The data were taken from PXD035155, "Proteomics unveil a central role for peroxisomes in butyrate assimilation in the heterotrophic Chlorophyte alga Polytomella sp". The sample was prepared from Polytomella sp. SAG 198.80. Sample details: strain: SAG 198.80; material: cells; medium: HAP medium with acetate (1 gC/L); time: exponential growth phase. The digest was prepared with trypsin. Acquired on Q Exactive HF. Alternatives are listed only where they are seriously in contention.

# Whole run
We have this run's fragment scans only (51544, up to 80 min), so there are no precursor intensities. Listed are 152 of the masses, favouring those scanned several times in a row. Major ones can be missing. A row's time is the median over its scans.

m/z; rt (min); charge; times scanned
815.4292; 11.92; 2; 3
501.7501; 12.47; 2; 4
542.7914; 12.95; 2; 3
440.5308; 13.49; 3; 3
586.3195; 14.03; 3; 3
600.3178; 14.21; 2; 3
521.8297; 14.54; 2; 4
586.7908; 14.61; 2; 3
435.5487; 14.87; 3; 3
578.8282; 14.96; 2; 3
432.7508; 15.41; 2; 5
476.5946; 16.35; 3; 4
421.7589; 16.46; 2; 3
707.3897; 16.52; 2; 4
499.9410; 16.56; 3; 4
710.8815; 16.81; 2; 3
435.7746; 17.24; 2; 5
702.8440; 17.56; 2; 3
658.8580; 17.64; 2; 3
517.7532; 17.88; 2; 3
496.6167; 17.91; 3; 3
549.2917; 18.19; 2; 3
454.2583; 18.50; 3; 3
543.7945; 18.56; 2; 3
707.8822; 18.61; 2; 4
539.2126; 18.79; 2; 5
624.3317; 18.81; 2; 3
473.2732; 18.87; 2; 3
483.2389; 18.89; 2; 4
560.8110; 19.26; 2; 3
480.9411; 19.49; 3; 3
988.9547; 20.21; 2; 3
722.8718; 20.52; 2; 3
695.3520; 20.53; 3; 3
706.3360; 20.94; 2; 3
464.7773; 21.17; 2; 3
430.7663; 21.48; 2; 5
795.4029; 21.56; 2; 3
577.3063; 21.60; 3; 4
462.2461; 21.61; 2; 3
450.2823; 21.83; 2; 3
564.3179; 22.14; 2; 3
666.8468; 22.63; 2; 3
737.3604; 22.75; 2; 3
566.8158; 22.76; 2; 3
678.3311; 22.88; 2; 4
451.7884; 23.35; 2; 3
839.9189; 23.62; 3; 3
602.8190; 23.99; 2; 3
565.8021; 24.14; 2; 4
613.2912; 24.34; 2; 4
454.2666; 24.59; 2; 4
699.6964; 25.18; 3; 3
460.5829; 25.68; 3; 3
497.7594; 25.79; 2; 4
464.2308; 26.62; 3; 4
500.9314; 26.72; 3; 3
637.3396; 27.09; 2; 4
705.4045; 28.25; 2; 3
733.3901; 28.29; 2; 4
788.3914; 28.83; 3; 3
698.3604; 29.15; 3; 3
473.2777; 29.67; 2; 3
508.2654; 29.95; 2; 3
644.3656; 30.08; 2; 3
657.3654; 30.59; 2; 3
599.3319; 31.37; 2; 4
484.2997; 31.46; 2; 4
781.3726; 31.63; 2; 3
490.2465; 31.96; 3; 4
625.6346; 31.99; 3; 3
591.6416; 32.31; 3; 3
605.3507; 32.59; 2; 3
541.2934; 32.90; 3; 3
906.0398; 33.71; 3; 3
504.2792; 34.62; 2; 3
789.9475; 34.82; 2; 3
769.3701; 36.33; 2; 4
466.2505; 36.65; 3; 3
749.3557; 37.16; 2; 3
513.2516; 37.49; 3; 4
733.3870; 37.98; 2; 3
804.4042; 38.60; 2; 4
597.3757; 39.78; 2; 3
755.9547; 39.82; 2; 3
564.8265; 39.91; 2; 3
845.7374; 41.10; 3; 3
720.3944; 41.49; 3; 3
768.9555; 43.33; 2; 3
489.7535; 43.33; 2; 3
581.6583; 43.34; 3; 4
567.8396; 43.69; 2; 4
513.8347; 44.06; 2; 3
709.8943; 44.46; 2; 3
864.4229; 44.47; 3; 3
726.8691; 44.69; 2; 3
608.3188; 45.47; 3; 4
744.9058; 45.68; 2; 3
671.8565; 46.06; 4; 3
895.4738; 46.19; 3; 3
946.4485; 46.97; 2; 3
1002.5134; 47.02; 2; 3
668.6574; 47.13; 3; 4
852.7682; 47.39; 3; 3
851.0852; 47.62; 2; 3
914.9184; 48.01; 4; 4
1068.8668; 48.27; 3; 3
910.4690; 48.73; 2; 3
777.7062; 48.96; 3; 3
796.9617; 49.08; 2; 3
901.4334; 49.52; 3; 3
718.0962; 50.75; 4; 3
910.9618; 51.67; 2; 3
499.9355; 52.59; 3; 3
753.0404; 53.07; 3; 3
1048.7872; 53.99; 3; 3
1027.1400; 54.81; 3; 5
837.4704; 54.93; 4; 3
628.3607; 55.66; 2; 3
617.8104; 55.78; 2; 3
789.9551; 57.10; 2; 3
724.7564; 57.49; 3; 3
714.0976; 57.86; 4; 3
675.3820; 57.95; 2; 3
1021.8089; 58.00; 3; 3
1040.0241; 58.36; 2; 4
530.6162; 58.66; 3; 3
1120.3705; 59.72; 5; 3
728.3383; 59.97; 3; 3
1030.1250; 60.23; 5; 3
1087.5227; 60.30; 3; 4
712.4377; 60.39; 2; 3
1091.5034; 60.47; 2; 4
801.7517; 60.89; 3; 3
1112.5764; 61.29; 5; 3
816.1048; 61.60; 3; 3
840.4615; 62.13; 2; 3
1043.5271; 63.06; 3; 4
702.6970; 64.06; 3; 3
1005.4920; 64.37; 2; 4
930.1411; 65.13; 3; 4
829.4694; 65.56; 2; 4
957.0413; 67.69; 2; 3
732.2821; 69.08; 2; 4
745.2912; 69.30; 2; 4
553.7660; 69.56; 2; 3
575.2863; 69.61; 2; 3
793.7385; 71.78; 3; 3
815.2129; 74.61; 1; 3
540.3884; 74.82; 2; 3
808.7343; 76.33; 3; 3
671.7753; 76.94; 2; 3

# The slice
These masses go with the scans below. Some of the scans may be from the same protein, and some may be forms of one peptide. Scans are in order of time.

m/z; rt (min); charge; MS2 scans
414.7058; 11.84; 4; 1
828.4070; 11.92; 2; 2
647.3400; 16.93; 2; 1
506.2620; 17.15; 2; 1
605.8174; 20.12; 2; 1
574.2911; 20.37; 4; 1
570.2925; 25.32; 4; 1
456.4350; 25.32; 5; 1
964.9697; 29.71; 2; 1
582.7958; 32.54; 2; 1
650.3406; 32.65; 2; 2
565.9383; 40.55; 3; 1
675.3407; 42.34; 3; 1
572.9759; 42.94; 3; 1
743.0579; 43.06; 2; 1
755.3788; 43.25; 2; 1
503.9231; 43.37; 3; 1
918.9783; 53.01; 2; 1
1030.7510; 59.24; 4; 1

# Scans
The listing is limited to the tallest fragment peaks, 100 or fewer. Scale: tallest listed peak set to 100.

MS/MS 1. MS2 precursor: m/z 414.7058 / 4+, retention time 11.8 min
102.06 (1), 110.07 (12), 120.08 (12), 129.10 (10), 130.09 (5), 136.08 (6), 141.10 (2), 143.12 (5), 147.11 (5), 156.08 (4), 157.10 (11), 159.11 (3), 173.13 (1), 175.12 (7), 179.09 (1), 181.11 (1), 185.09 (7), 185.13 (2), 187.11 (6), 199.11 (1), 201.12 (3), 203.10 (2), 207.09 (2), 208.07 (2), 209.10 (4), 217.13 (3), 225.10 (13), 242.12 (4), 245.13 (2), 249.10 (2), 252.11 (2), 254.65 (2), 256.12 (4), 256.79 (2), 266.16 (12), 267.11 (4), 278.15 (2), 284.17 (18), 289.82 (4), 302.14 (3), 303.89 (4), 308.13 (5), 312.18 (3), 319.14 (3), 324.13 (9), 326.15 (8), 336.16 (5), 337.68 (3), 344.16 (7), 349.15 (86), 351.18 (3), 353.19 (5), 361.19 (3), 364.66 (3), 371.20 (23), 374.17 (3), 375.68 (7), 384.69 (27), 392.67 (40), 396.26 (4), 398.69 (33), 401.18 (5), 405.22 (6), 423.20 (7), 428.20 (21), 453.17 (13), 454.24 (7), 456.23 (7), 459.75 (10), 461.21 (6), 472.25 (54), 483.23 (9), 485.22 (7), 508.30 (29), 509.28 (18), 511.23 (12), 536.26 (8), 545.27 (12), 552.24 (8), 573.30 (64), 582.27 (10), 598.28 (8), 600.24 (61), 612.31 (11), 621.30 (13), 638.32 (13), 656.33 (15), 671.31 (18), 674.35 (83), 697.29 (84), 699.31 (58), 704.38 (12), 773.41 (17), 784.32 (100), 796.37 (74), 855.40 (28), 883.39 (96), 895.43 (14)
Ranked matches:
1. SPFEHADVVTTTSHK (prob. 99%)
Identified fragments: 784.32 is b_7; 883.39 is b_8; 697.29 is internal-PFEHAD; 674.35 is y_6; 573.30 is y_5; 472.25 is y_4; 392.67 is b_7++; 855.40 is a_8; 371.20 is y_3; 284.17 is y_2; 773.41 is y_7; 656.33 is y_6-H2O; 453.17 is internal-EHAD; 110.07 is immonium H; 511.23 is internal-PFEH; 266.16 is y_2-H2O; 120.08 is immonium F; 157.10 is a_2; 582.27 is internal-PFEHA; 129.10 is y_1-H2O; 324.13 is internal-HAD; 326.15 is b_6-H2O++; 485.22 is internal-FEHA; 454.24 is y_4-H2O; 185.09 is b_2; 423.20 is internal-HADV; 461.21 is b_4; 147.11 is y_1; 353.19 is y_3-H2O; 130.09 is y_1-NH3; 374.17 is internal-PFE; 337.68 is y_6++; 278.15 is y_5-H2O++; 102.06 is immonium E

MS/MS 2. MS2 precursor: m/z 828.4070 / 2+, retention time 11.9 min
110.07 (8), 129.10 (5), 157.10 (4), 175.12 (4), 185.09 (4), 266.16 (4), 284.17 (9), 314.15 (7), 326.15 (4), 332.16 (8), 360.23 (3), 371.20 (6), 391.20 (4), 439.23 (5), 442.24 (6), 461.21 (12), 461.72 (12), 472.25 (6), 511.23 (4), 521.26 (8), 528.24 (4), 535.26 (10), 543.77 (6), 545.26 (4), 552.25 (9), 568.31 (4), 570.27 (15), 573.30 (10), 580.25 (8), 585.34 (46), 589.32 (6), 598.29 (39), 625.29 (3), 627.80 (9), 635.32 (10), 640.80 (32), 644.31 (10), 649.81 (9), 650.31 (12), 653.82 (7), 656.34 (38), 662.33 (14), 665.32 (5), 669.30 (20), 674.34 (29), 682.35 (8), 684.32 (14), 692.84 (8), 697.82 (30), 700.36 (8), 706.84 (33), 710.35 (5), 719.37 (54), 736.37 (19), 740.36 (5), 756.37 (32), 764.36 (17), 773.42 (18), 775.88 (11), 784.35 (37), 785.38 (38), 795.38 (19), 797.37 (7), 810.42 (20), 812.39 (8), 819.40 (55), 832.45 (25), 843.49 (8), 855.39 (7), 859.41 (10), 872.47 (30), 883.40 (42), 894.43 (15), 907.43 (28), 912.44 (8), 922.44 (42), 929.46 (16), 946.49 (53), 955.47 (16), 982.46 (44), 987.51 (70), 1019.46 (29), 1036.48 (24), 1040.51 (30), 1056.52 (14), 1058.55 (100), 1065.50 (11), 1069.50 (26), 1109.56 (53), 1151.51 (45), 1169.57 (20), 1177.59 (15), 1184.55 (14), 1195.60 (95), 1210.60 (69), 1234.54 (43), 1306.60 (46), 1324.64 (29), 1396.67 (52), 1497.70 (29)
Same neutral mass as scan 1, at another charge and at about the same time. The peaks in common include that scan's b_4, b_8, y_2, y_3, y_4, y_5, y_6 and y_7.
Ranked matches:
1. SPFEHADVVTTTSHK (prob. 99%)
Identified fragments: 1058.55 is y_10; 1195.60 is y_11; 987.51 is y_9; 819.40 is p-H2O++; 982.46 is b_9; 883.40 is b_8; 656.34 is y_6-H2O; 872.47 is y_8; 1324.64 is y_12; 674.34 is y_6; 669.30 is b_6; 736.37 is y_13++; 773.42 is y_7; 1177.59 is y_11-H2O; 1184.55 is b_11; 461.21 is b_4; 775.88 is y_14-H2O++; 1065.50 is b_10-H2O; 573.30 is y_5; 284.17 is y_2; 332.16 is b_3; 580.25 is b_5-H2O; 110.07 is immonium H; 521.26 is y_10-NH3++; 653.82 is y_12-H2O++; 314.15 is b_3-H2O; 472.25 is y_4; 371.20 is y_3; 129.10 is y_1-H2O; 157.10 is a_2; 266.16 is y_2-H2O; 326.15 is internal-TSH; 185.09 is b_2; 511.23 is internal-PFEH

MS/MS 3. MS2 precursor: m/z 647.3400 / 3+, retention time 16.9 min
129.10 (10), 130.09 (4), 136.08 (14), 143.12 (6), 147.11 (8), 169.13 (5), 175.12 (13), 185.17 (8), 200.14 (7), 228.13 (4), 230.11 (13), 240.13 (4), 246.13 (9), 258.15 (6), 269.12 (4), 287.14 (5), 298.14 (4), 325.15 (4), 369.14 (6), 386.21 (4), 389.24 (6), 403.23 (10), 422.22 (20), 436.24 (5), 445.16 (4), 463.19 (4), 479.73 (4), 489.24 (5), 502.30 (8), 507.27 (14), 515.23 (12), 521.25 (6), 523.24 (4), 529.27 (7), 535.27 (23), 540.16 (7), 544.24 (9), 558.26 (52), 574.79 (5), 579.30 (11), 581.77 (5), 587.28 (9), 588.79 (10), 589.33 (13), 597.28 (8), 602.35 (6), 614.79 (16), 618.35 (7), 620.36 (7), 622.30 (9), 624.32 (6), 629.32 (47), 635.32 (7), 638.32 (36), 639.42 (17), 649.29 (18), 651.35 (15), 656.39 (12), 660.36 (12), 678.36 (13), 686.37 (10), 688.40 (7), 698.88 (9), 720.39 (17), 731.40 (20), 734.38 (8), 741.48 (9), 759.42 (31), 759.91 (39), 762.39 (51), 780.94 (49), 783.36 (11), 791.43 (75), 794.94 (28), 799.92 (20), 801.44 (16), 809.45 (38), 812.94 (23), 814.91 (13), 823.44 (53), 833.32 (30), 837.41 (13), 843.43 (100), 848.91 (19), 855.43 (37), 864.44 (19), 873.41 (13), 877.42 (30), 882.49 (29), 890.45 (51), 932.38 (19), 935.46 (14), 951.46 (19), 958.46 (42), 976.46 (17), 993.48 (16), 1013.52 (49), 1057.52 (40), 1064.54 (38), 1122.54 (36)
Ranked matches:
1. LLQEQASIVDPEKGQER (prob. 90%)
Identified fragments: 843.43 is y_7; 629.32 is y_11++; 958.46 is y_8; 1057.52 is y_9; 422.22 is y_7++; 848.91 is y_15-NH3++; 175.12 is y_1; 529.27 is y_9++; 287.14 is y_2-NH3; 489.24 is y_4; 479.73 is y_8++

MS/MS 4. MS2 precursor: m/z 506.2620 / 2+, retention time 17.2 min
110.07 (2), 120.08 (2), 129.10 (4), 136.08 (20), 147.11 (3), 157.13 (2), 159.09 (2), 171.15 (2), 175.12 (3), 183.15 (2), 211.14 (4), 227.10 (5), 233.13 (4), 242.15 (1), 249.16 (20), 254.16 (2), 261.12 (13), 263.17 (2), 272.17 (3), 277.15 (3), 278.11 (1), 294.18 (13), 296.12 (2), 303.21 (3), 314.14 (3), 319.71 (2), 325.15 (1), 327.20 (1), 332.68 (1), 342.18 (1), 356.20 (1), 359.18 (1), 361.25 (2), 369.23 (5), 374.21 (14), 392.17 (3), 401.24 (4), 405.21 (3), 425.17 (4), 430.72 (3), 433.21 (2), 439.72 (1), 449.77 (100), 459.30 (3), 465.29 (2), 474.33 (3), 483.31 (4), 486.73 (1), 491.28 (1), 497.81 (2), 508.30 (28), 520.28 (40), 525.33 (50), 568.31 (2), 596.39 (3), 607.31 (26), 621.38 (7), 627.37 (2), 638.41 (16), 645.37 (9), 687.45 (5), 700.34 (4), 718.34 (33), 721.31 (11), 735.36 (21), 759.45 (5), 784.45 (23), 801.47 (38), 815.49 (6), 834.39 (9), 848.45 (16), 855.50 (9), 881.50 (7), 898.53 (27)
Ranked matches:
1. YLQSPEFK (prob. 99%)
Identified fragments: 520.28 is y_4; 718.34 is b_6; 607.31 is y_5; 735.36 is y_6; 249.16 is a_2; 136.08 is immonium Y; 848.45 is y_7; 294.18 is y_2; 700.34 is b_6-H2O; 129.10 is y_1-H2O; 405.21 is b_3; 147.11 is y_1; 277.15 is b_2; 314.14 is internal-SPE; 120.08 is immonium F; 296.12 is internal-SPE-H2O; 359.18 is y_6-H2O++
Probably mixed in: LPYIPRPR/2 at m/z 506.31, with 175.12 is y_1; 211.14 is b_2; 272.17 is y_2; 374.21 is b_3; 525.33 is y_4; 638.41 is y_5; 801.47 is y_6; 898.53 is y_7

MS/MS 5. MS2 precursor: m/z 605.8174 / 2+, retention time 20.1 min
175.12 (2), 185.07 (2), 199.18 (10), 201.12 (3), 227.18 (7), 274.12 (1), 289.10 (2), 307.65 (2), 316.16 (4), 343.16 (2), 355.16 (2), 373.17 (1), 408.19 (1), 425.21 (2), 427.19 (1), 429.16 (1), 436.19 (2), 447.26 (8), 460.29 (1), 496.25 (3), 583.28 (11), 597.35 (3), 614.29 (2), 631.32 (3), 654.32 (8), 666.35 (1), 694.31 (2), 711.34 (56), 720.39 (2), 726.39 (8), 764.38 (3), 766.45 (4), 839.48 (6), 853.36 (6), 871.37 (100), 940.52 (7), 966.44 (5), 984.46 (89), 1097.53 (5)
Ranked matches:
1. LIIC[+57.0215]GASAYSR (prob. 99%)
Identified fragments: 871.37 is y_8; 984.46 is y_9; 711.34 is y_7; 583.28 is y_5; 199.18 is a_2; 654.32 is y_6; 227.18 is b_2; 853.36 is y_8-H2O; 966.44 is y_9-H2O; 496.25 is y_4; 436.19 is y_8++; 425.21 is y_3; 175.12 is y_1; 694.31 is y_7-NH3; 289.10 is internal-C[+57.0215]GA; 274.12 is internal-IC[+57.0215]; 408.19 is y_3-NH3; 427.19 is y_8-H2O++

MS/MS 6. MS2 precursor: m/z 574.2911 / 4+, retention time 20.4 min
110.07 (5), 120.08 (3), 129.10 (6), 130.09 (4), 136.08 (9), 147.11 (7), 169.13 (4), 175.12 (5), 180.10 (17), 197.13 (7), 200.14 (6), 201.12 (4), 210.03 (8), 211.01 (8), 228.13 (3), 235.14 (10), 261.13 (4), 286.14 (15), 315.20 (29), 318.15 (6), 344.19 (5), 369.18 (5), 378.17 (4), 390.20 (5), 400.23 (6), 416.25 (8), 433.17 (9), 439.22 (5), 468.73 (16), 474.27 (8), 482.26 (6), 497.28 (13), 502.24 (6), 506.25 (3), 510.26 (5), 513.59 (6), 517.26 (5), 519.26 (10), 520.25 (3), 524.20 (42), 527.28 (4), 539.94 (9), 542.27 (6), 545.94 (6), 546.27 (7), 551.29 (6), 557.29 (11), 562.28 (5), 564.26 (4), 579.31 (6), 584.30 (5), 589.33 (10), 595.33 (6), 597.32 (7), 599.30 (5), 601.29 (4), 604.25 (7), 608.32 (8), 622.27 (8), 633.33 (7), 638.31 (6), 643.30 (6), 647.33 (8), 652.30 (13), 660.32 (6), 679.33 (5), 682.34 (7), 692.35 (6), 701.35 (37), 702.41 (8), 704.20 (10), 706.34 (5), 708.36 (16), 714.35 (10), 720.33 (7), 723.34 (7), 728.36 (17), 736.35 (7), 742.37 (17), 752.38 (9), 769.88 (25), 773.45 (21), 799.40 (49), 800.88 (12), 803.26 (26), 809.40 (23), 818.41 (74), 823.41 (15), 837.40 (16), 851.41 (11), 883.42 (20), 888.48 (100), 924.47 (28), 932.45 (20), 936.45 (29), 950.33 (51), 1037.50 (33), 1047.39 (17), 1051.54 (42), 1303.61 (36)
Ranked matches:
1. IM[+15.9949]GLDLPHGGHLTHGYYTPAK (prob. 99%)
Identified fragments: 818.41 is y_15++; 799.40 is y_7; 701.35 is y_13++; 1037.50 is y_9; 315.20 is y_3; 936.45 is y_8; 769.88 is y_14++; 809.40 is y_15-H2O++; 932.45 is y_17++; 468.73 is y_8++; 286.14 is internal-GLD; 519.26 is y_9++; 136.08 is immonium Y; 416.25 is y_4; 197.13 is b_2-CH4SO; 147.11 is y_1; 129.10 is y_1-H2O; 513.59 is y_14+++; 200.14 is y_2-H2O; 545.94 is y_15+++; 579.31 is y_5; 318.15 is b_3; 482.26 is b_5-CH4SO; 692.35 is y_13-H2O++; 110.07 is immonium H; 130.09 is y_1-NH3; 261.13 is b_2; 201.12 is y_2-NH3

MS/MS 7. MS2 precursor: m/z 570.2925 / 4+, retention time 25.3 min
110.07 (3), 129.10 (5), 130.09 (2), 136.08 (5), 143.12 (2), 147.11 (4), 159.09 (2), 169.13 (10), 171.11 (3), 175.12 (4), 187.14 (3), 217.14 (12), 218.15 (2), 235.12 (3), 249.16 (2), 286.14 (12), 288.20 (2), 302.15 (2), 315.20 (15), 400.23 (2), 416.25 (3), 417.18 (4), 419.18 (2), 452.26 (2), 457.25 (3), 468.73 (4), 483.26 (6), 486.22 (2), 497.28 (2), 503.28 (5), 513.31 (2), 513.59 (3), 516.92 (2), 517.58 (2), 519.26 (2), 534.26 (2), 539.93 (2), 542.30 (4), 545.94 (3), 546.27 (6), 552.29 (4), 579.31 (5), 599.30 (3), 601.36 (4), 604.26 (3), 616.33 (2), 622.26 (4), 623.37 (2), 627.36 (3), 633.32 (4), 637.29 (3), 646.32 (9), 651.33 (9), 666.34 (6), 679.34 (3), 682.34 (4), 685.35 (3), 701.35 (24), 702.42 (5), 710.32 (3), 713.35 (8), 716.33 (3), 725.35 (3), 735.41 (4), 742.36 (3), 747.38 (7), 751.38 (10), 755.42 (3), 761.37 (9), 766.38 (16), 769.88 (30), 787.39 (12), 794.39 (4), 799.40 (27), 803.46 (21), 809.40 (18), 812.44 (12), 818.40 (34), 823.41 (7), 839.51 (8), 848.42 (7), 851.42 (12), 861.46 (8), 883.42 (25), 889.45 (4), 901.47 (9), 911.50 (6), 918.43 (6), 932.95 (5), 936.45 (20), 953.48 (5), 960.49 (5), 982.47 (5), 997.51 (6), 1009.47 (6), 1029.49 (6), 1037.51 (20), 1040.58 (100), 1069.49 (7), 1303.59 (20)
Relative to scan 6, the neutral mass is about 15.99 Da lighter. Recurring here: that scan's y_8++, y_9, y_9++, y_13++, y_14++, y_14+++, y_15++ and y_15+++. Moved by the same mass: that scan's b_3 to 302.15.
Ranked matches:
1. IMGLDLPHGGHLTHGYYTPAK (prob. 99%)
Identified fragments: 818.40 is y_15++; 769.88 is y_14++; 799.40 is y_7; 701.35 is y_13++; 936.45 is y_8; 1037.51 is y_9; 809.40 is y_15-H2O++; 315.20 is y_3; 286.14 is internal-GLD; 217.14 is a_2; 761.37 is y_14-NH3++; 982.47 is b_18++; 129.10 is y_1-H2O; 579.31 is y_5; 136.08 is immonium Y; 417.18 is internal-MGLD; 147.11 is y_1; 468.73 is y_8++; 416.25 is y_4; 725.35 is y_6-NH3; 599.30 is internal-PHGGHL; 513.59 is y_14+++; 545.94 is y_15+++; 110.07 is immonium H; 519.26 is y_9++; 218.15 is y_2; 130.09 is y_1-NH3; 302.15 is b_3; 486.22 is internal-PHGGH

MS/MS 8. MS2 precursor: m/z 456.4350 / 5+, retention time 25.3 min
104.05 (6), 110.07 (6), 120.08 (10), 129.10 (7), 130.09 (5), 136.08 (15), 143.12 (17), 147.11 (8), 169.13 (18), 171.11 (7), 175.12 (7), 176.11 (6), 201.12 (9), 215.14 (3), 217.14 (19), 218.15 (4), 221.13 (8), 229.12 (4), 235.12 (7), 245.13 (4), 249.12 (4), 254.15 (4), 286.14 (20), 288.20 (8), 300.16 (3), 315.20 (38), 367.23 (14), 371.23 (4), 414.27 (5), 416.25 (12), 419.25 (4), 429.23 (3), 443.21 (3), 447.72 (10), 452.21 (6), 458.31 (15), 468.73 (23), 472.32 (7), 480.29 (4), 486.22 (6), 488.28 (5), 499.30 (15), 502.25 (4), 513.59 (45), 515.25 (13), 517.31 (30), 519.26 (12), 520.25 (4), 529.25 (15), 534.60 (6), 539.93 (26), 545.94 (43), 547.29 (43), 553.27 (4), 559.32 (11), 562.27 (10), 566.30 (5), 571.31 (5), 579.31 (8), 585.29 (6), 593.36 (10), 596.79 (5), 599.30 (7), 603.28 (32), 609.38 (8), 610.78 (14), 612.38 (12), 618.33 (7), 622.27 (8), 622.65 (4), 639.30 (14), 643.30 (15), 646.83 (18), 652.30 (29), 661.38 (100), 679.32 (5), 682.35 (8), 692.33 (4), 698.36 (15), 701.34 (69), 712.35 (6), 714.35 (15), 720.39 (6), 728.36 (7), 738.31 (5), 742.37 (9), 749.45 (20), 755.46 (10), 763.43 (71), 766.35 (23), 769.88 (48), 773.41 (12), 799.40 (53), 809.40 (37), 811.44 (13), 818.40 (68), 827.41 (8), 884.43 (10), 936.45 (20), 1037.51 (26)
Same neutral mass as scan 7, at another charge and at about the same time. The peaks in common include that scan's y_8++, y_9, y_9++, y_13++, y_14++, y_14+++, y_15++ and y_15+++.
Ranked matches:
1. IMGLDLPHGGHLTHGYYTPAK (prob. 99%)
Identified fragments: 701.34 is y_13++; 818.40 is y_15++; 799.40 is y_7; 769.88 is y_14++; 513.59 is y_14+++; 545.94 is y_15+++; 315.20 is y_3; 809.40 is y_15-H2O++; 1037.51 is y_9; 468.73 is y_8++; 286.14 is internal-GLD; 217.14 is a_2; 136.08 is immonium Y; 519.26 is y_9++; 416.25 is y_4; 201.12 is y_2-NH3; 147.11 is y_1; 579.31 is y_5; 599.30 is internal-PHGGHL; 129.10 is y_1-H2O; 110.07 is immonium H; 104.05 is immonium M; 486.22 is internal-PHGGH; 130.09 is y_1-NH3; 245.13 is b_2; 218.15 is y_2

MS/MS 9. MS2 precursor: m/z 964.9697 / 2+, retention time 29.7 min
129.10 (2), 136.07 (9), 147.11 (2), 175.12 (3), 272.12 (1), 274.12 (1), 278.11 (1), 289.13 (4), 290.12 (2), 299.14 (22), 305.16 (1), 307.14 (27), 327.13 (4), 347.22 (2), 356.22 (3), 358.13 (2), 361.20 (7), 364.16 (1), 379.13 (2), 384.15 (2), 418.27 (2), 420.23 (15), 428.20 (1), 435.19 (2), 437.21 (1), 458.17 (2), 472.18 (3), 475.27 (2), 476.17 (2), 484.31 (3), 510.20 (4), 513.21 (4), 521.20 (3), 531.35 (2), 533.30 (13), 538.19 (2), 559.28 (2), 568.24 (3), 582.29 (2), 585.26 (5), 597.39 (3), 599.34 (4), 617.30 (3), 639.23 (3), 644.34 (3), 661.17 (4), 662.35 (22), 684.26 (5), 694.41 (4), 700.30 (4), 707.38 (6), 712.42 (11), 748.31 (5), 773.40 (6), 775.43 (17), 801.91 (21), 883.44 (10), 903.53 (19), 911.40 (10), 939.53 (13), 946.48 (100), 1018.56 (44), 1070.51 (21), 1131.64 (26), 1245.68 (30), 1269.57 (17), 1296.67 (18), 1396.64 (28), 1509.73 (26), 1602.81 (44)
Ranked matches:
1. YYGGNENIDKIELLC[+57.0215]K (prob. 99%)
Identified fragments: 1602.81 is y_14; 1018.56 is y_8; 1245.68 is y_10; 1396.64 is b_12; 307.14 is y_2; 1509.73 is b_13; 1131.64 is y_9; 299.14 is a_2; 662.35 is y_5; 801.91 is y_14++; 903.53 is y_7; 775.43 is y_6; 420.23 is y_3; 533.30 is y_4; 911.40 is b_8; 883.44 is y_15++; 136.07 is immonium Y; 773.40 is y_13++; 684.26 is b_6; 327.13 is b_2; 644.34 is y_5-H2O; 356.22 is internal-IEL; 484.31 is internal-KIEL; 538.19 is b_5-NH3; 290.12 is y_2-NH3; 129.10 is y_1-H2O; 384.15 is b_3; 147.11 is y_1; 358.13 is internal-NEN; 274.12 is internal-LC[+57.0215]; 278.11 is internal-YGG

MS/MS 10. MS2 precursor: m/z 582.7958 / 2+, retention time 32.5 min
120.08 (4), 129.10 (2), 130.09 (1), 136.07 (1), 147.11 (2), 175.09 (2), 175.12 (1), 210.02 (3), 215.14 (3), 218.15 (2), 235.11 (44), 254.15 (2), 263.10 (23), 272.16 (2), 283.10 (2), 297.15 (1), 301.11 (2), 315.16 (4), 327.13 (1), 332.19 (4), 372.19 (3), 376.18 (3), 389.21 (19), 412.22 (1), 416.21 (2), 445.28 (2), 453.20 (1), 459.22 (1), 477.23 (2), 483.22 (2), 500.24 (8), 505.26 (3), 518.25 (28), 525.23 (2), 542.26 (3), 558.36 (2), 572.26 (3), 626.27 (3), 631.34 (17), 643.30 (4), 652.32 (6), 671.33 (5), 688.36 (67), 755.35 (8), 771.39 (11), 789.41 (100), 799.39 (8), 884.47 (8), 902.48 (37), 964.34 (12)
Ranked matches:
1. DFLTGIEGNAK (prob. 99%)
Identified fragments: 789.41 is y_8; 688.36 is y_7; 235.11 is a_2; 902.48 is y_9; 518.25 is y_5; 263.10 is b_2; 389.21 is y_4; 631.34 is y_6; 771.39 is y_8-H2O; 500.24 is y_5-H2O; 671.33 is y_7-NH3; 120.08 is immonium F; 332.19 is y_3; 315.16 is y_3-NH3; 372.19 is y_4-NH3; 215.14 is internal-LT; 376.18 is b_3; 477.23 is b_4; 129.10 is y_1-H2O; 218.15 is y_2; 272.16 is internal-LTG; 301.11 is internal-EGN; 147.11 is y_1; 283.10 is internal-EGN-H2O; 254.15 is internal-LTG-H2O; 130.09 is y_1-NH3; 459.22 is b_4-H2O

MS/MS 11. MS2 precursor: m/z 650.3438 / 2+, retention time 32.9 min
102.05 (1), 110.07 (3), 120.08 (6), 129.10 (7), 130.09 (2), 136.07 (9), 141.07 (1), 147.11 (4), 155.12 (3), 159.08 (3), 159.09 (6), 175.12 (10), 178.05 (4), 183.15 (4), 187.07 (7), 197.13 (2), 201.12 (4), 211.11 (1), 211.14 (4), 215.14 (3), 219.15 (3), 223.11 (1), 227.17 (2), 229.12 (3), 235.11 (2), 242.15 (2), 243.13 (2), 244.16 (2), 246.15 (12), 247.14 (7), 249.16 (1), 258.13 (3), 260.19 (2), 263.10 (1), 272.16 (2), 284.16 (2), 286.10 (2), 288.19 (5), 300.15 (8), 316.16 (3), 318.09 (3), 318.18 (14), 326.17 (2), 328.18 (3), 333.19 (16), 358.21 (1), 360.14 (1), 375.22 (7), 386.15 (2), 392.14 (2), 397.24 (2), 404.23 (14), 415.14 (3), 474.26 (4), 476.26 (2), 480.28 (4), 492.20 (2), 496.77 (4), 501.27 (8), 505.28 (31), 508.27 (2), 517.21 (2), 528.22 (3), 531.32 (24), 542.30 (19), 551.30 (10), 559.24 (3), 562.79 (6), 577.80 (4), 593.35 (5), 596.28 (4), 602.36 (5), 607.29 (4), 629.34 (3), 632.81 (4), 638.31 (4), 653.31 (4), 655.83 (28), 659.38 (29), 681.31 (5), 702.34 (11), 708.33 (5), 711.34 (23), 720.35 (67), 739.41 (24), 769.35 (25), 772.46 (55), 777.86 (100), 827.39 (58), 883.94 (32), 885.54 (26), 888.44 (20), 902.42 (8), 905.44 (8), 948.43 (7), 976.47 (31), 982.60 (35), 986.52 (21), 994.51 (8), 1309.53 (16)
Ranked matches:
1. SDDPILQGVSLR (prob. 85%)
2. anything else (prob. 15%)
Identified fragments: 772.46 is y_7; 982.60 is y_9; 659.38 is y_6; 885.54 is y_8; 531.32 is y_5; 175.12 is y_1; 318.09 is b_3; 415.14 is b_4; 528.22 is b_5; 358.21 is y_3-NH3

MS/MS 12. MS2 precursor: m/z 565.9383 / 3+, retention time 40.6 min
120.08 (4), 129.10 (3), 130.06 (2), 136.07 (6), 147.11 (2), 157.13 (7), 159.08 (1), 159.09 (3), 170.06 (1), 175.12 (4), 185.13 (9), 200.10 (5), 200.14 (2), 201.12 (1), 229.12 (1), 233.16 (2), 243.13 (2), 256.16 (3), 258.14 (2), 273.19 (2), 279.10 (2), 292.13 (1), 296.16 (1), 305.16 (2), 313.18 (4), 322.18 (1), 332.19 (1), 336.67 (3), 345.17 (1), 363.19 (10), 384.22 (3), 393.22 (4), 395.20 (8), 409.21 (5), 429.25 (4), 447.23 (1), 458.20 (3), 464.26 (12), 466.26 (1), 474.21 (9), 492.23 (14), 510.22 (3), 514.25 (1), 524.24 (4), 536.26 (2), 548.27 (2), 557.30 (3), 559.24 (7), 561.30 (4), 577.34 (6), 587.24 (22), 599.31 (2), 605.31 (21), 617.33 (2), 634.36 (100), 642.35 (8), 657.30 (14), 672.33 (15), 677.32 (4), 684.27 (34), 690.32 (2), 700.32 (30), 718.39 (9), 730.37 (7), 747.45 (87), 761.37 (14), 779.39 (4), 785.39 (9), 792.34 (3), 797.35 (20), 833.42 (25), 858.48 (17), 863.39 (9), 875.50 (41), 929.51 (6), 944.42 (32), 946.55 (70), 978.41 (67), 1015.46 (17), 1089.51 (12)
Ranked matches:
1. DADREIYDLIESEK (prob. 99%)
Identified fragments: 978.41 is b_8; 700.32 is b_6; 833.42 is y_7; 587.24 is b_5; 605.31 is y_5; 672.33 is a_6; 492.23 is y_4; 363.19 is y_3; 863.39 is b_7; 474.21 is y_4-H2O; 718.39 is y_6; 559.24 is a_5; 136.07 is immonium Y; 129.10 is y_1-H2O; 458.20 is b_4; 258.14 is y_2-H2O; 147.11 is y_1; 159.08 is a_2; 345.17 is y_3-H2O
Probably mixed in: WWMDEYKFDGYR/3 at m/z 565.91, with 175.12 is y_1; 395.20 is y_3; 510.22 is y_4; 657.30 is y_5; 785.39 is y_6

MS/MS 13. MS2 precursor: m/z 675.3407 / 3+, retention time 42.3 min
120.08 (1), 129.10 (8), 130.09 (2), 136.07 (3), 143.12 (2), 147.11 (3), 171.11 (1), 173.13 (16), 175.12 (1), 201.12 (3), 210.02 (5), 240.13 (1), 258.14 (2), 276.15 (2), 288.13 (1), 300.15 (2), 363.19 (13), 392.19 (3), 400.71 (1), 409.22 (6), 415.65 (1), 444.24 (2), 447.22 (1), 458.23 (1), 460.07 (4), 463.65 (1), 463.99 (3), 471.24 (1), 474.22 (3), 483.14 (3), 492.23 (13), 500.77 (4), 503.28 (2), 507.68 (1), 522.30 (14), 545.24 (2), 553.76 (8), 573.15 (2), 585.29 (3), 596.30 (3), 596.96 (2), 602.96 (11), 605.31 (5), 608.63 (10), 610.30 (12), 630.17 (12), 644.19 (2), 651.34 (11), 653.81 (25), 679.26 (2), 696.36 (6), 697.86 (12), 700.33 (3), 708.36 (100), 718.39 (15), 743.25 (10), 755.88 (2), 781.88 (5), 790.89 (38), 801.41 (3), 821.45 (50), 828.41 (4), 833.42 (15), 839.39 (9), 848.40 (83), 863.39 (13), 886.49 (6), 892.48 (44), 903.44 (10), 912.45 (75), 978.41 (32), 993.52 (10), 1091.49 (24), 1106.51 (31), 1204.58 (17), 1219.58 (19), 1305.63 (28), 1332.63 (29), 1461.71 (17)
Relative to scan 12, the neutral mass is about 328.21 Da heavier. The peaks in common include scan 12's y_1, y_3, y_4, y_5, y_6 and y_7.
Ranked matches:
1. SLKDADREIYDLIESEK (prob. 99%)
Identified fragments: 848.40 is y_14++; 912.45 is y_15++; 790.89 is y_13++; 653.81 is b_11++; 173.13 is a_2; 833.42 is y_7; 718.39 is y_6; 363.19 is y_3; 492.23 is y_4; 697.86 is y_11++; 903.44 is y_15-H2O++; 608.63 is y_15+++; 839.39 is y_14-H2O++; 129.10 is y_1-H2O; 781.88 is y_13-H2O++; 605.31 is y_5; 474.22 is y_4-H2O; 147.11 is y_1; 596.30 is b_10++; 136.07 is immonium Y; 201.12 is b_2; 444.24 is b_4; 258.14 is b_5++; 130.09 is y_1-NH3; 276.15 is y_2; 458.23 is b_8++

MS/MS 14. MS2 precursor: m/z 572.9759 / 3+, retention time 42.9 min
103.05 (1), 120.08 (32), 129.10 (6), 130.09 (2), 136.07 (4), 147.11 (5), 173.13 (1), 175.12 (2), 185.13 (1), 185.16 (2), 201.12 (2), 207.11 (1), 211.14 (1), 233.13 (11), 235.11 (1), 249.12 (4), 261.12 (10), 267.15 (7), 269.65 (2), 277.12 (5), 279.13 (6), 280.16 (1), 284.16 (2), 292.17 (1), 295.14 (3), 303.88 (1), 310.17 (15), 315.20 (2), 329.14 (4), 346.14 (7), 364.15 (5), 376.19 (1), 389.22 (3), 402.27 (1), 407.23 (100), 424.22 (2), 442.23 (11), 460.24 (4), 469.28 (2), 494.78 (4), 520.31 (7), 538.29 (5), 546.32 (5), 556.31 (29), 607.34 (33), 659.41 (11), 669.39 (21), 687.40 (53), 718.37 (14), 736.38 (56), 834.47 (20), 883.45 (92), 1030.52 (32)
Ranked matches:
1. KVSATSIFFESLPYK (prob. 99%)
Identified fragments: 407.23 is y_3; 883.45 is y_7; 736.38 is y_6; 687.40 is b_7; 607.34 is y_5; 1030.52 is y_8; 120.08 is immonium F; 556.31 is b_6-H2O; 669.39 is b_7-H2O; 834.47 is b_8; 310.17 is y_2; 718.37 is y_6-H2O; 659.41 is a_7; 233.13 is internal-PY-CO; 442.23 is y_7++; 261.12 is internal-PY; 267.15 is internal-FF-CO; 520.31 is y_4; 346.14 is internal-FES-H2O; 129.10 is y_1-H2O; 277.12 is internal-FE; 364.15 is internal-FES; 147.11 is y_1; 249.12 is internal-FE-CO; 136.07 is immonium Y; 389.22 is y_3-H2O; 295.14 is internal-FF; 469.28 is b_5-H2O; 201.12 is internal-SI; 130.09 is y_1-NH3; 315.20 is b_3; 173.13 is internal-SI-CO; 211.14 is b_2-NH3; 292.17 is y_2-H2O

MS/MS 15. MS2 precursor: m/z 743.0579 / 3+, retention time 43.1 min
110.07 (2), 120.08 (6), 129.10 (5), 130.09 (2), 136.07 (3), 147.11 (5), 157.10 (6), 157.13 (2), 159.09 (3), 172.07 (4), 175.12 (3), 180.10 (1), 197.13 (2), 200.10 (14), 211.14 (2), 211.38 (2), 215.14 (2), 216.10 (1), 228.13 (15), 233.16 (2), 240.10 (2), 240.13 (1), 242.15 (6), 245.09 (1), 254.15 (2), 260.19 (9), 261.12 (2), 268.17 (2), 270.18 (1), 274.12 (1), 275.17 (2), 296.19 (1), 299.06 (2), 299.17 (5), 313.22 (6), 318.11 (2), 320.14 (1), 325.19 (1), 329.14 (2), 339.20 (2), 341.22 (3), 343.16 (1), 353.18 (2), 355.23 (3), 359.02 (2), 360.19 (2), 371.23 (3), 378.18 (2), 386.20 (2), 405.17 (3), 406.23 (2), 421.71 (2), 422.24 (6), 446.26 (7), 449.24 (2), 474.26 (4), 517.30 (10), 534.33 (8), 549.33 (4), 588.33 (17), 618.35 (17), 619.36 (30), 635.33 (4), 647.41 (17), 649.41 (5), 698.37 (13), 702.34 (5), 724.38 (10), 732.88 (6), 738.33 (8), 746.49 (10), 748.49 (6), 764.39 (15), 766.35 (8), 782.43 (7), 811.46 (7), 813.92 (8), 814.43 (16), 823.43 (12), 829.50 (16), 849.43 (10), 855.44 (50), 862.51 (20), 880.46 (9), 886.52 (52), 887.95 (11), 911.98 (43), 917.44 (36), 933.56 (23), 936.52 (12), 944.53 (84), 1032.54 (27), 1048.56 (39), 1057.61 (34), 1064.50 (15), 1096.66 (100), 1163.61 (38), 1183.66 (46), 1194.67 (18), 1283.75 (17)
Ranked matches:
1. VGALLM[+15.9949]VDM[+15.9949]AHISGLVAAGELK (prob. 99%)
Identified fragments: 944.53 is y_10; 1057.61 is y_11; 1194.67 is y_12; 588.33 is y_6; 228.13 is b_3; 764.39 is y_15++; 200.10 is internal-AAG; 517.30 is y_5; 260.19 is y_2; 813.92 is y_16++; 446.26 is y_4; 313.22 is a_4; 242.15 is internal-GAL; 157.10 is b_2; 147.11 is y_1; 129.10 is a_2; 299.17 is internal-VAAG; 355.23 is internal-GALL; 341.22 is b_4; 371.23 is y_3-H2O; 130.09 is y_1-NH3; 110.07 is immonium H; 329.14 is internal-AAGE; 270.18 is internal-GLV

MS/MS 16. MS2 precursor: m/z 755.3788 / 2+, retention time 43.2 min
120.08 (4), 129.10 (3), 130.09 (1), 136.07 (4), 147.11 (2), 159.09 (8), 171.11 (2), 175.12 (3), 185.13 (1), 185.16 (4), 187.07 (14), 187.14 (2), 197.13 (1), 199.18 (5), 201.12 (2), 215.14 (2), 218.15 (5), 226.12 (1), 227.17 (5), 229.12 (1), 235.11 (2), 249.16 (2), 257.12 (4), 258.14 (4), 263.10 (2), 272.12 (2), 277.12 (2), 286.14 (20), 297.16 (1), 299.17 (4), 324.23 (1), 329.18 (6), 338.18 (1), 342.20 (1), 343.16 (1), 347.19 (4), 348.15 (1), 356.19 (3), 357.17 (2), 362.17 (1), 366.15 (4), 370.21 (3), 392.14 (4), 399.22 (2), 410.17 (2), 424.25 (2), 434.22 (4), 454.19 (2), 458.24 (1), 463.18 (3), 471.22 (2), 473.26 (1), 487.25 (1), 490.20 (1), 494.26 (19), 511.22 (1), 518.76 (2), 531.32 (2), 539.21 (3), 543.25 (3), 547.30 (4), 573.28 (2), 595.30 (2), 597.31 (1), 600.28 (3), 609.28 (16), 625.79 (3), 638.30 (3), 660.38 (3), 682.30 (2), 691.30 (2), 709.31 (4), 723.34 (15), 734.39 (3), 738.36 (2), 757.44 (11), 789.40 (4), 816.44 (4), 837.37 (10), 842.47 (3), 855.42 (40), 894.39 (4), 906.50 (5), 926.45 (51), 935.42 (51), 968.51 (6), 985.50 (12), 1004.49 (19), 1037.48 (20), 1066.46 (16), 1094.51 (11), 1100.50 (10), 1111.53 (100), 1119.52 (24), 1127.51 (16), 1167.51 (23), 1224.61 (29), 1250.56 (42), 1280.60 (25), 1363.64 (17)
Ranked matches:
1. GEVLGQAVFDFEAK (prob. 99%)
Identified fragments: 1111.53 is y_10; 926.45 is y_8; 855.42 is y_7; 1224.61 is y_11; 1037.48 is y_9-NH3; 286.14 is b_3; 494.26 is y_4; 1363.64 is b_13; 609.28 is y_5; 187.07 is b_2; 1094.51 is y_10-NH3; 329.18 is y_3-H2O; 218.15 is y_2; 120.08 is immonium F; 299.17 is internal-LGQ; 258.14 is a_3; 392.14 is internal-DFE; 257.12 is internal-GQA; 347.19 is y_3; 356.19 is internal-GQAV; 539.21 is internal-FDFE; 370.21 is internal-LGQA; 129.10 is y_1-H2O; 463.18 is internal-DFEA; 147.11 is y_1; 518.76 is y_9-H2O++; 263.10 is internal-FD; 277.12 is internal-FE; 399.22 is b_4; 201.12 is y_2-NH3; 235.11 is internal-FD-CO; 410.17 is internal-FDF; 171.11 is internal-LG; 362.17 is internal-VFD; 348.15 is internal-FEA; 229.12 is internal-EV; 130.09 is y_1-NH3

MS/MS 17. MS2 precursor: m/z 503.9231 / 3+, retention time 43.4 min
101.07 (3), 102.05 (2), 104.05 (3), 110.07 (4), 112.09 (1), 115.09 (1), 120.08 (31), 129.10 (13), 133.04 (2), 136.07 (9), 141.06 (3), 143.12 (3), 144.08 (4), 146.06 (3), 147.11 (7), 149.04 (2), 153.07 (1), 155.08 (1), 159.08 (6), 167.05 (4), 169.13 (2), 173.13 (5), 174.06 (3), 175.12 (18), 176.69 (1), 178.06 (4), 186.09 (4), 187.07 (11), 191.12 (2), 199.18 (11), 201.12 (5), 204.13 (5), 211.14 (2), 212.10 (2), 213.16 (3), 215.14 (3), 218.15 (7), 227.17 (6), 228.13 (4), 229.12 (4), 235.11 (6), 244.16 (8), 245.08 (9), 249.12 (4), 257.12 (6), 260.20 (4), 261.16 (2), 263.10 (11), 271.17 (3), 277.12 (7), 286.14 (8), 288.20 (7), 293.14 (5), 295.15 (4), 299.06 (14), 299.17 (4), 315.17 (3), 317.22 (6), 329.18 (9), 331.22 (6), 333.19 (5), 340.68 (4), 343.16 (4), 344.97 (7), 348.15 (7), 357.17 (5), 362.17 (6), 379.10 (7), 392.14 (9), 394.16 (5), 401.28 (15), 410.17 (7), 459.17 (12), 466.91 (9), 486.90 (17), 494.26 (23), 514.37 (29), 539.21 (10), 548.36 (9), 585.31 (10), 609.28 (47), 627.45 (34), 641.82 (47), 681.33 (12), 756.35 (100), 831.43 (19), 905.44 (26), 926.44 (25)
Same neutral mass as scan 16, in a different charge state and at about the same time. The peaks in common include that scan's b_2, b_3, y_1, y_2, y_4 and y_5.
Ranked matches:
1. GEVLGQAVFDFEAK (prob. 99%)
Identified fragments: 756.35 is y_6; 609.28 is y_5; 120.08 is immonium F; 494.26 is y_4; 129.10 is y_1-H2O; 187.07 is b_2; 539.21 is internal-FDFE; 392.14 is internal-DFE; 329.18 is y_3-H2O; 286.14 is b_3; 147.11 is y_1; 410.17 is internal-FDF; 218.15 is y_2; 348.15 is internal-FEA; 159.08 is a_2; 257.12 is internal-GQA; 362.17 is internal-VFD; 201.12 is y_2-NH3; 299.17 is internal-LGQ; 101.07 is immonium Q; 102.05 is immonium E

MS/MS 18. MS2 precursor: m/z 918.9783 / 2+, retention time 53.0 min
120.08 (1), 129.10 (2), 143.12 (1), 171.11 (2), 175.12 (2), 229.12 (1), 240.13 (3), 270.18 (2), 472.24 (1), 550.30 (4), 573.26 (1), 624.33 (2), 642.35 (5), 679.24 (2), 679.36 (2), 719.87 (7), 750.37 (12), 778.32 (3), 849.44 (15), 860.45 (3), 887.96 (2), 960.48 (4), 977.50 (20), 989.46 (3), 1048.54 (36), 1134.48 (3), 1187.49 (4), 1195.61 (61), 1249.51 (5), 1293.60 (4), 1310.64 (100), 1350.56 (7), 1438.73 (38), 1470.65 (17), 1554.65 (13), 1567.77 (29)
Ranked matches:
1. GLVEKDFAQVAEFLDR (prob. 99%)
Identified fragments: 1310.64 is y_11; 1195.61 is y_10; 1438.73 is y_12; 1048.54 is y_9; 1567.77 is y_13; 977.50 is y_8; 849.44 is y_7; 750.37 is y_6; 719.87 is y_12++; 642.35 is b_6; 1293.60 is y_11-NH3; 550.30 is y_4; 960.48 is y_8-NH3; 860.45 is b_8; 175.12 is y_1; 270.18 is b_3; 171.11 is b_2; 624.33 is b_6-H2O; 229.12 is internal-VE; 143.12 is a_2; 472.24 is internal-VEKD; 120.08 is immonium F

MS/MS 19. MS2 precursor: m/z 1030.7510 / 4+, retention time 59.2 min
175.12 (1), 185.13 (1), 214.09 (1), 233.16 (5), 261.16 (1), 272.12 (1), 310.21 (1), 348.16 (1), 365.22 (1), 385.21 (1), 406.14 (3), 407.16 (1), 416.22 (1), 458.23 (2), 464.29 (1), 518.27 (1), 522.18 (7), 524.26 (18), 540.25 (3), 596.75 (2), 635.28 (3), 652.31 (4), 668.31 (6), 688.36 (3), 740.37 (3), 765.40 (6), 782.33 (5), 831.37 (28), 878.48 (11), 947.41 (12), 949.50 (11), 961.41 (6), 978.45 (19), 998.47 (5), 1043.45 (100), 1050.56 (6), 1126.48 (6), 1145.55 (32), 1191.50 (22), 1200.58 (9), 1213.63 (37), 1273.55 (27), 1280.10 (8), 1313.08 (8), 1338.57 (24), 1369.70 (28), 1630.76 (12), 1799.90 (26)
Ranked matches:
1. ALEAFGVSDQEWGVNVQPYSGSPANFGVYTALLQPHDR (prob. 90%)
Identified fragments: 1213.63 is y_10; 1145.55 is y_21++; 1369.70 is y_12; 524.26 is y_4; 878.48 is y_7; 1200.58 is y_22-H2O++; 765.40 is y_6; 1050.56 is y_9; 652.31 is y_5; 635.28 is y_5-NH3; 688.36 is b_7; 385.21 is b_4; 175.12 is y_1; 348.16 is internal-EAF; 185.13 is b_2

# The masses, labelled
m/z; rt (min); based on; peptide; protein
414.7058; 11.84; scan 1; SPFEHADVVTTTSHK; Serine hydroxymethyltransferase (A0A7S0YGU1)
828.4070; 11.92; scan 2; SPFEHADVVTTTSHK; Serine hydroxymethyltransferase (A0A7S0YGU1)
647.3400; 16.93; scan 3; LLQEQASIVDPEKGQER; Uncharacterized protein (A0A7S0UYV7)
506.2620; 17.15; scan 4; YLQSPEFK; Serine hydroxymethyltransferase (A0A7S0YGU1)
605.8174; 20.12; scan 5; LIIC[+57.0215]GASAYSR; Serine hydroxymethyltransferase (A0A7S0YGU1)
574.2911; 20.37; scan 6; IM[+15.9949]GLDLPHGGHLTHGYYTPAK; Serine hydroxymethyltransferase (A0A7S0YGU1)
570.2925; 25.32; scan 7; IMGLDLPHGGHLTHGYYTPAK; Serine hydroxymethyltransferase (A0A7S0YGU1)
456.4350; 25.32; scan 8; IMGLDLPHGGHLTHGYYTPAK; Serine hydroxymethyltransferase (A0A7S0YGU1)
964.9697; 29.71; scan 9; YYGGNENIDKIELLC[+57.0215]K; Serine hydroxymethyltransferase (A0A7S0YGU1)
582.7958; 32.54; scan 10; DFLTGIEGNAK; Serine hydroxymethyltransferase (A0A7S0YGU1)
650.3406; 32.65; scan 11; SDDPILQGVSLR; Uncharacterized protein (A0A7S0UYV7)
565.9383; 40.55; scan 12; DADREIYDLIESEK; Serine hydroxymethyltransferase (A0A7S0YGU1)
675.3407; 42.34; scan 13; SLKDADREIYDLIESEK; Serine hydroxymethyltransferase (A0A7S0YGU1)
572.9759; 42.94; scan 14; KVSATSIFFESLPYK; Serine hydroxymethyltransferase (A0A7S0YGU1)
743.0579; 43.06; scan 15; VGALLM[+15.9949]VDM[+15.9949]AHISGLVAAGELK; Serine hydroxymethyltransferase (A0A7S0YGU1)
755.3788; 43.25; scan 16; GEVLGQAVFDFEAK; Serine hydroxymethyltransferase (A0A7S0YGU1)
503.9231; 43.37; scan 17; GEVLGQAVFDFEAK; Serine hydroxymethyltransferase (A0A7S0YGU1)
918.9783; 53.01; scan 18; GLVEKDFAQVAEFLDR; Serine hydroxymethyltransferase (A0A7S0YGU1)
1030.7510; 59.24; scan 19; ALEAFGVSDQEWGVNVQPYSGSPANFGVYTALLQPHDR; Serine hydroxymethyltransferase (A0A7S0YGU1)

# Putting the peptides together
- Scans 1, 2, 4, 5, 6, 7, 8, 9, 10, 12, 13, 14, 15, 16, 17, 18 and 19: 13 peptides of Serine hydroxymethyltransferase (PPAR00522_LOCUS6047, A0A7S0YGU1, Polytomella parva). These scans cover residues 17-33, 74-89, 92-165, 189-199, 213-249, 274-287, 314-321, 408-423 and 441-451 of its 477 residues.
- Scans 3 and 11: 2 peptides of Uncharacterized protein (PPAR00522_LOCUS9188, A0A7S0UYV7, Polytomella parva). These scans cover residues 405-421 and 504-515 of its 741 residues.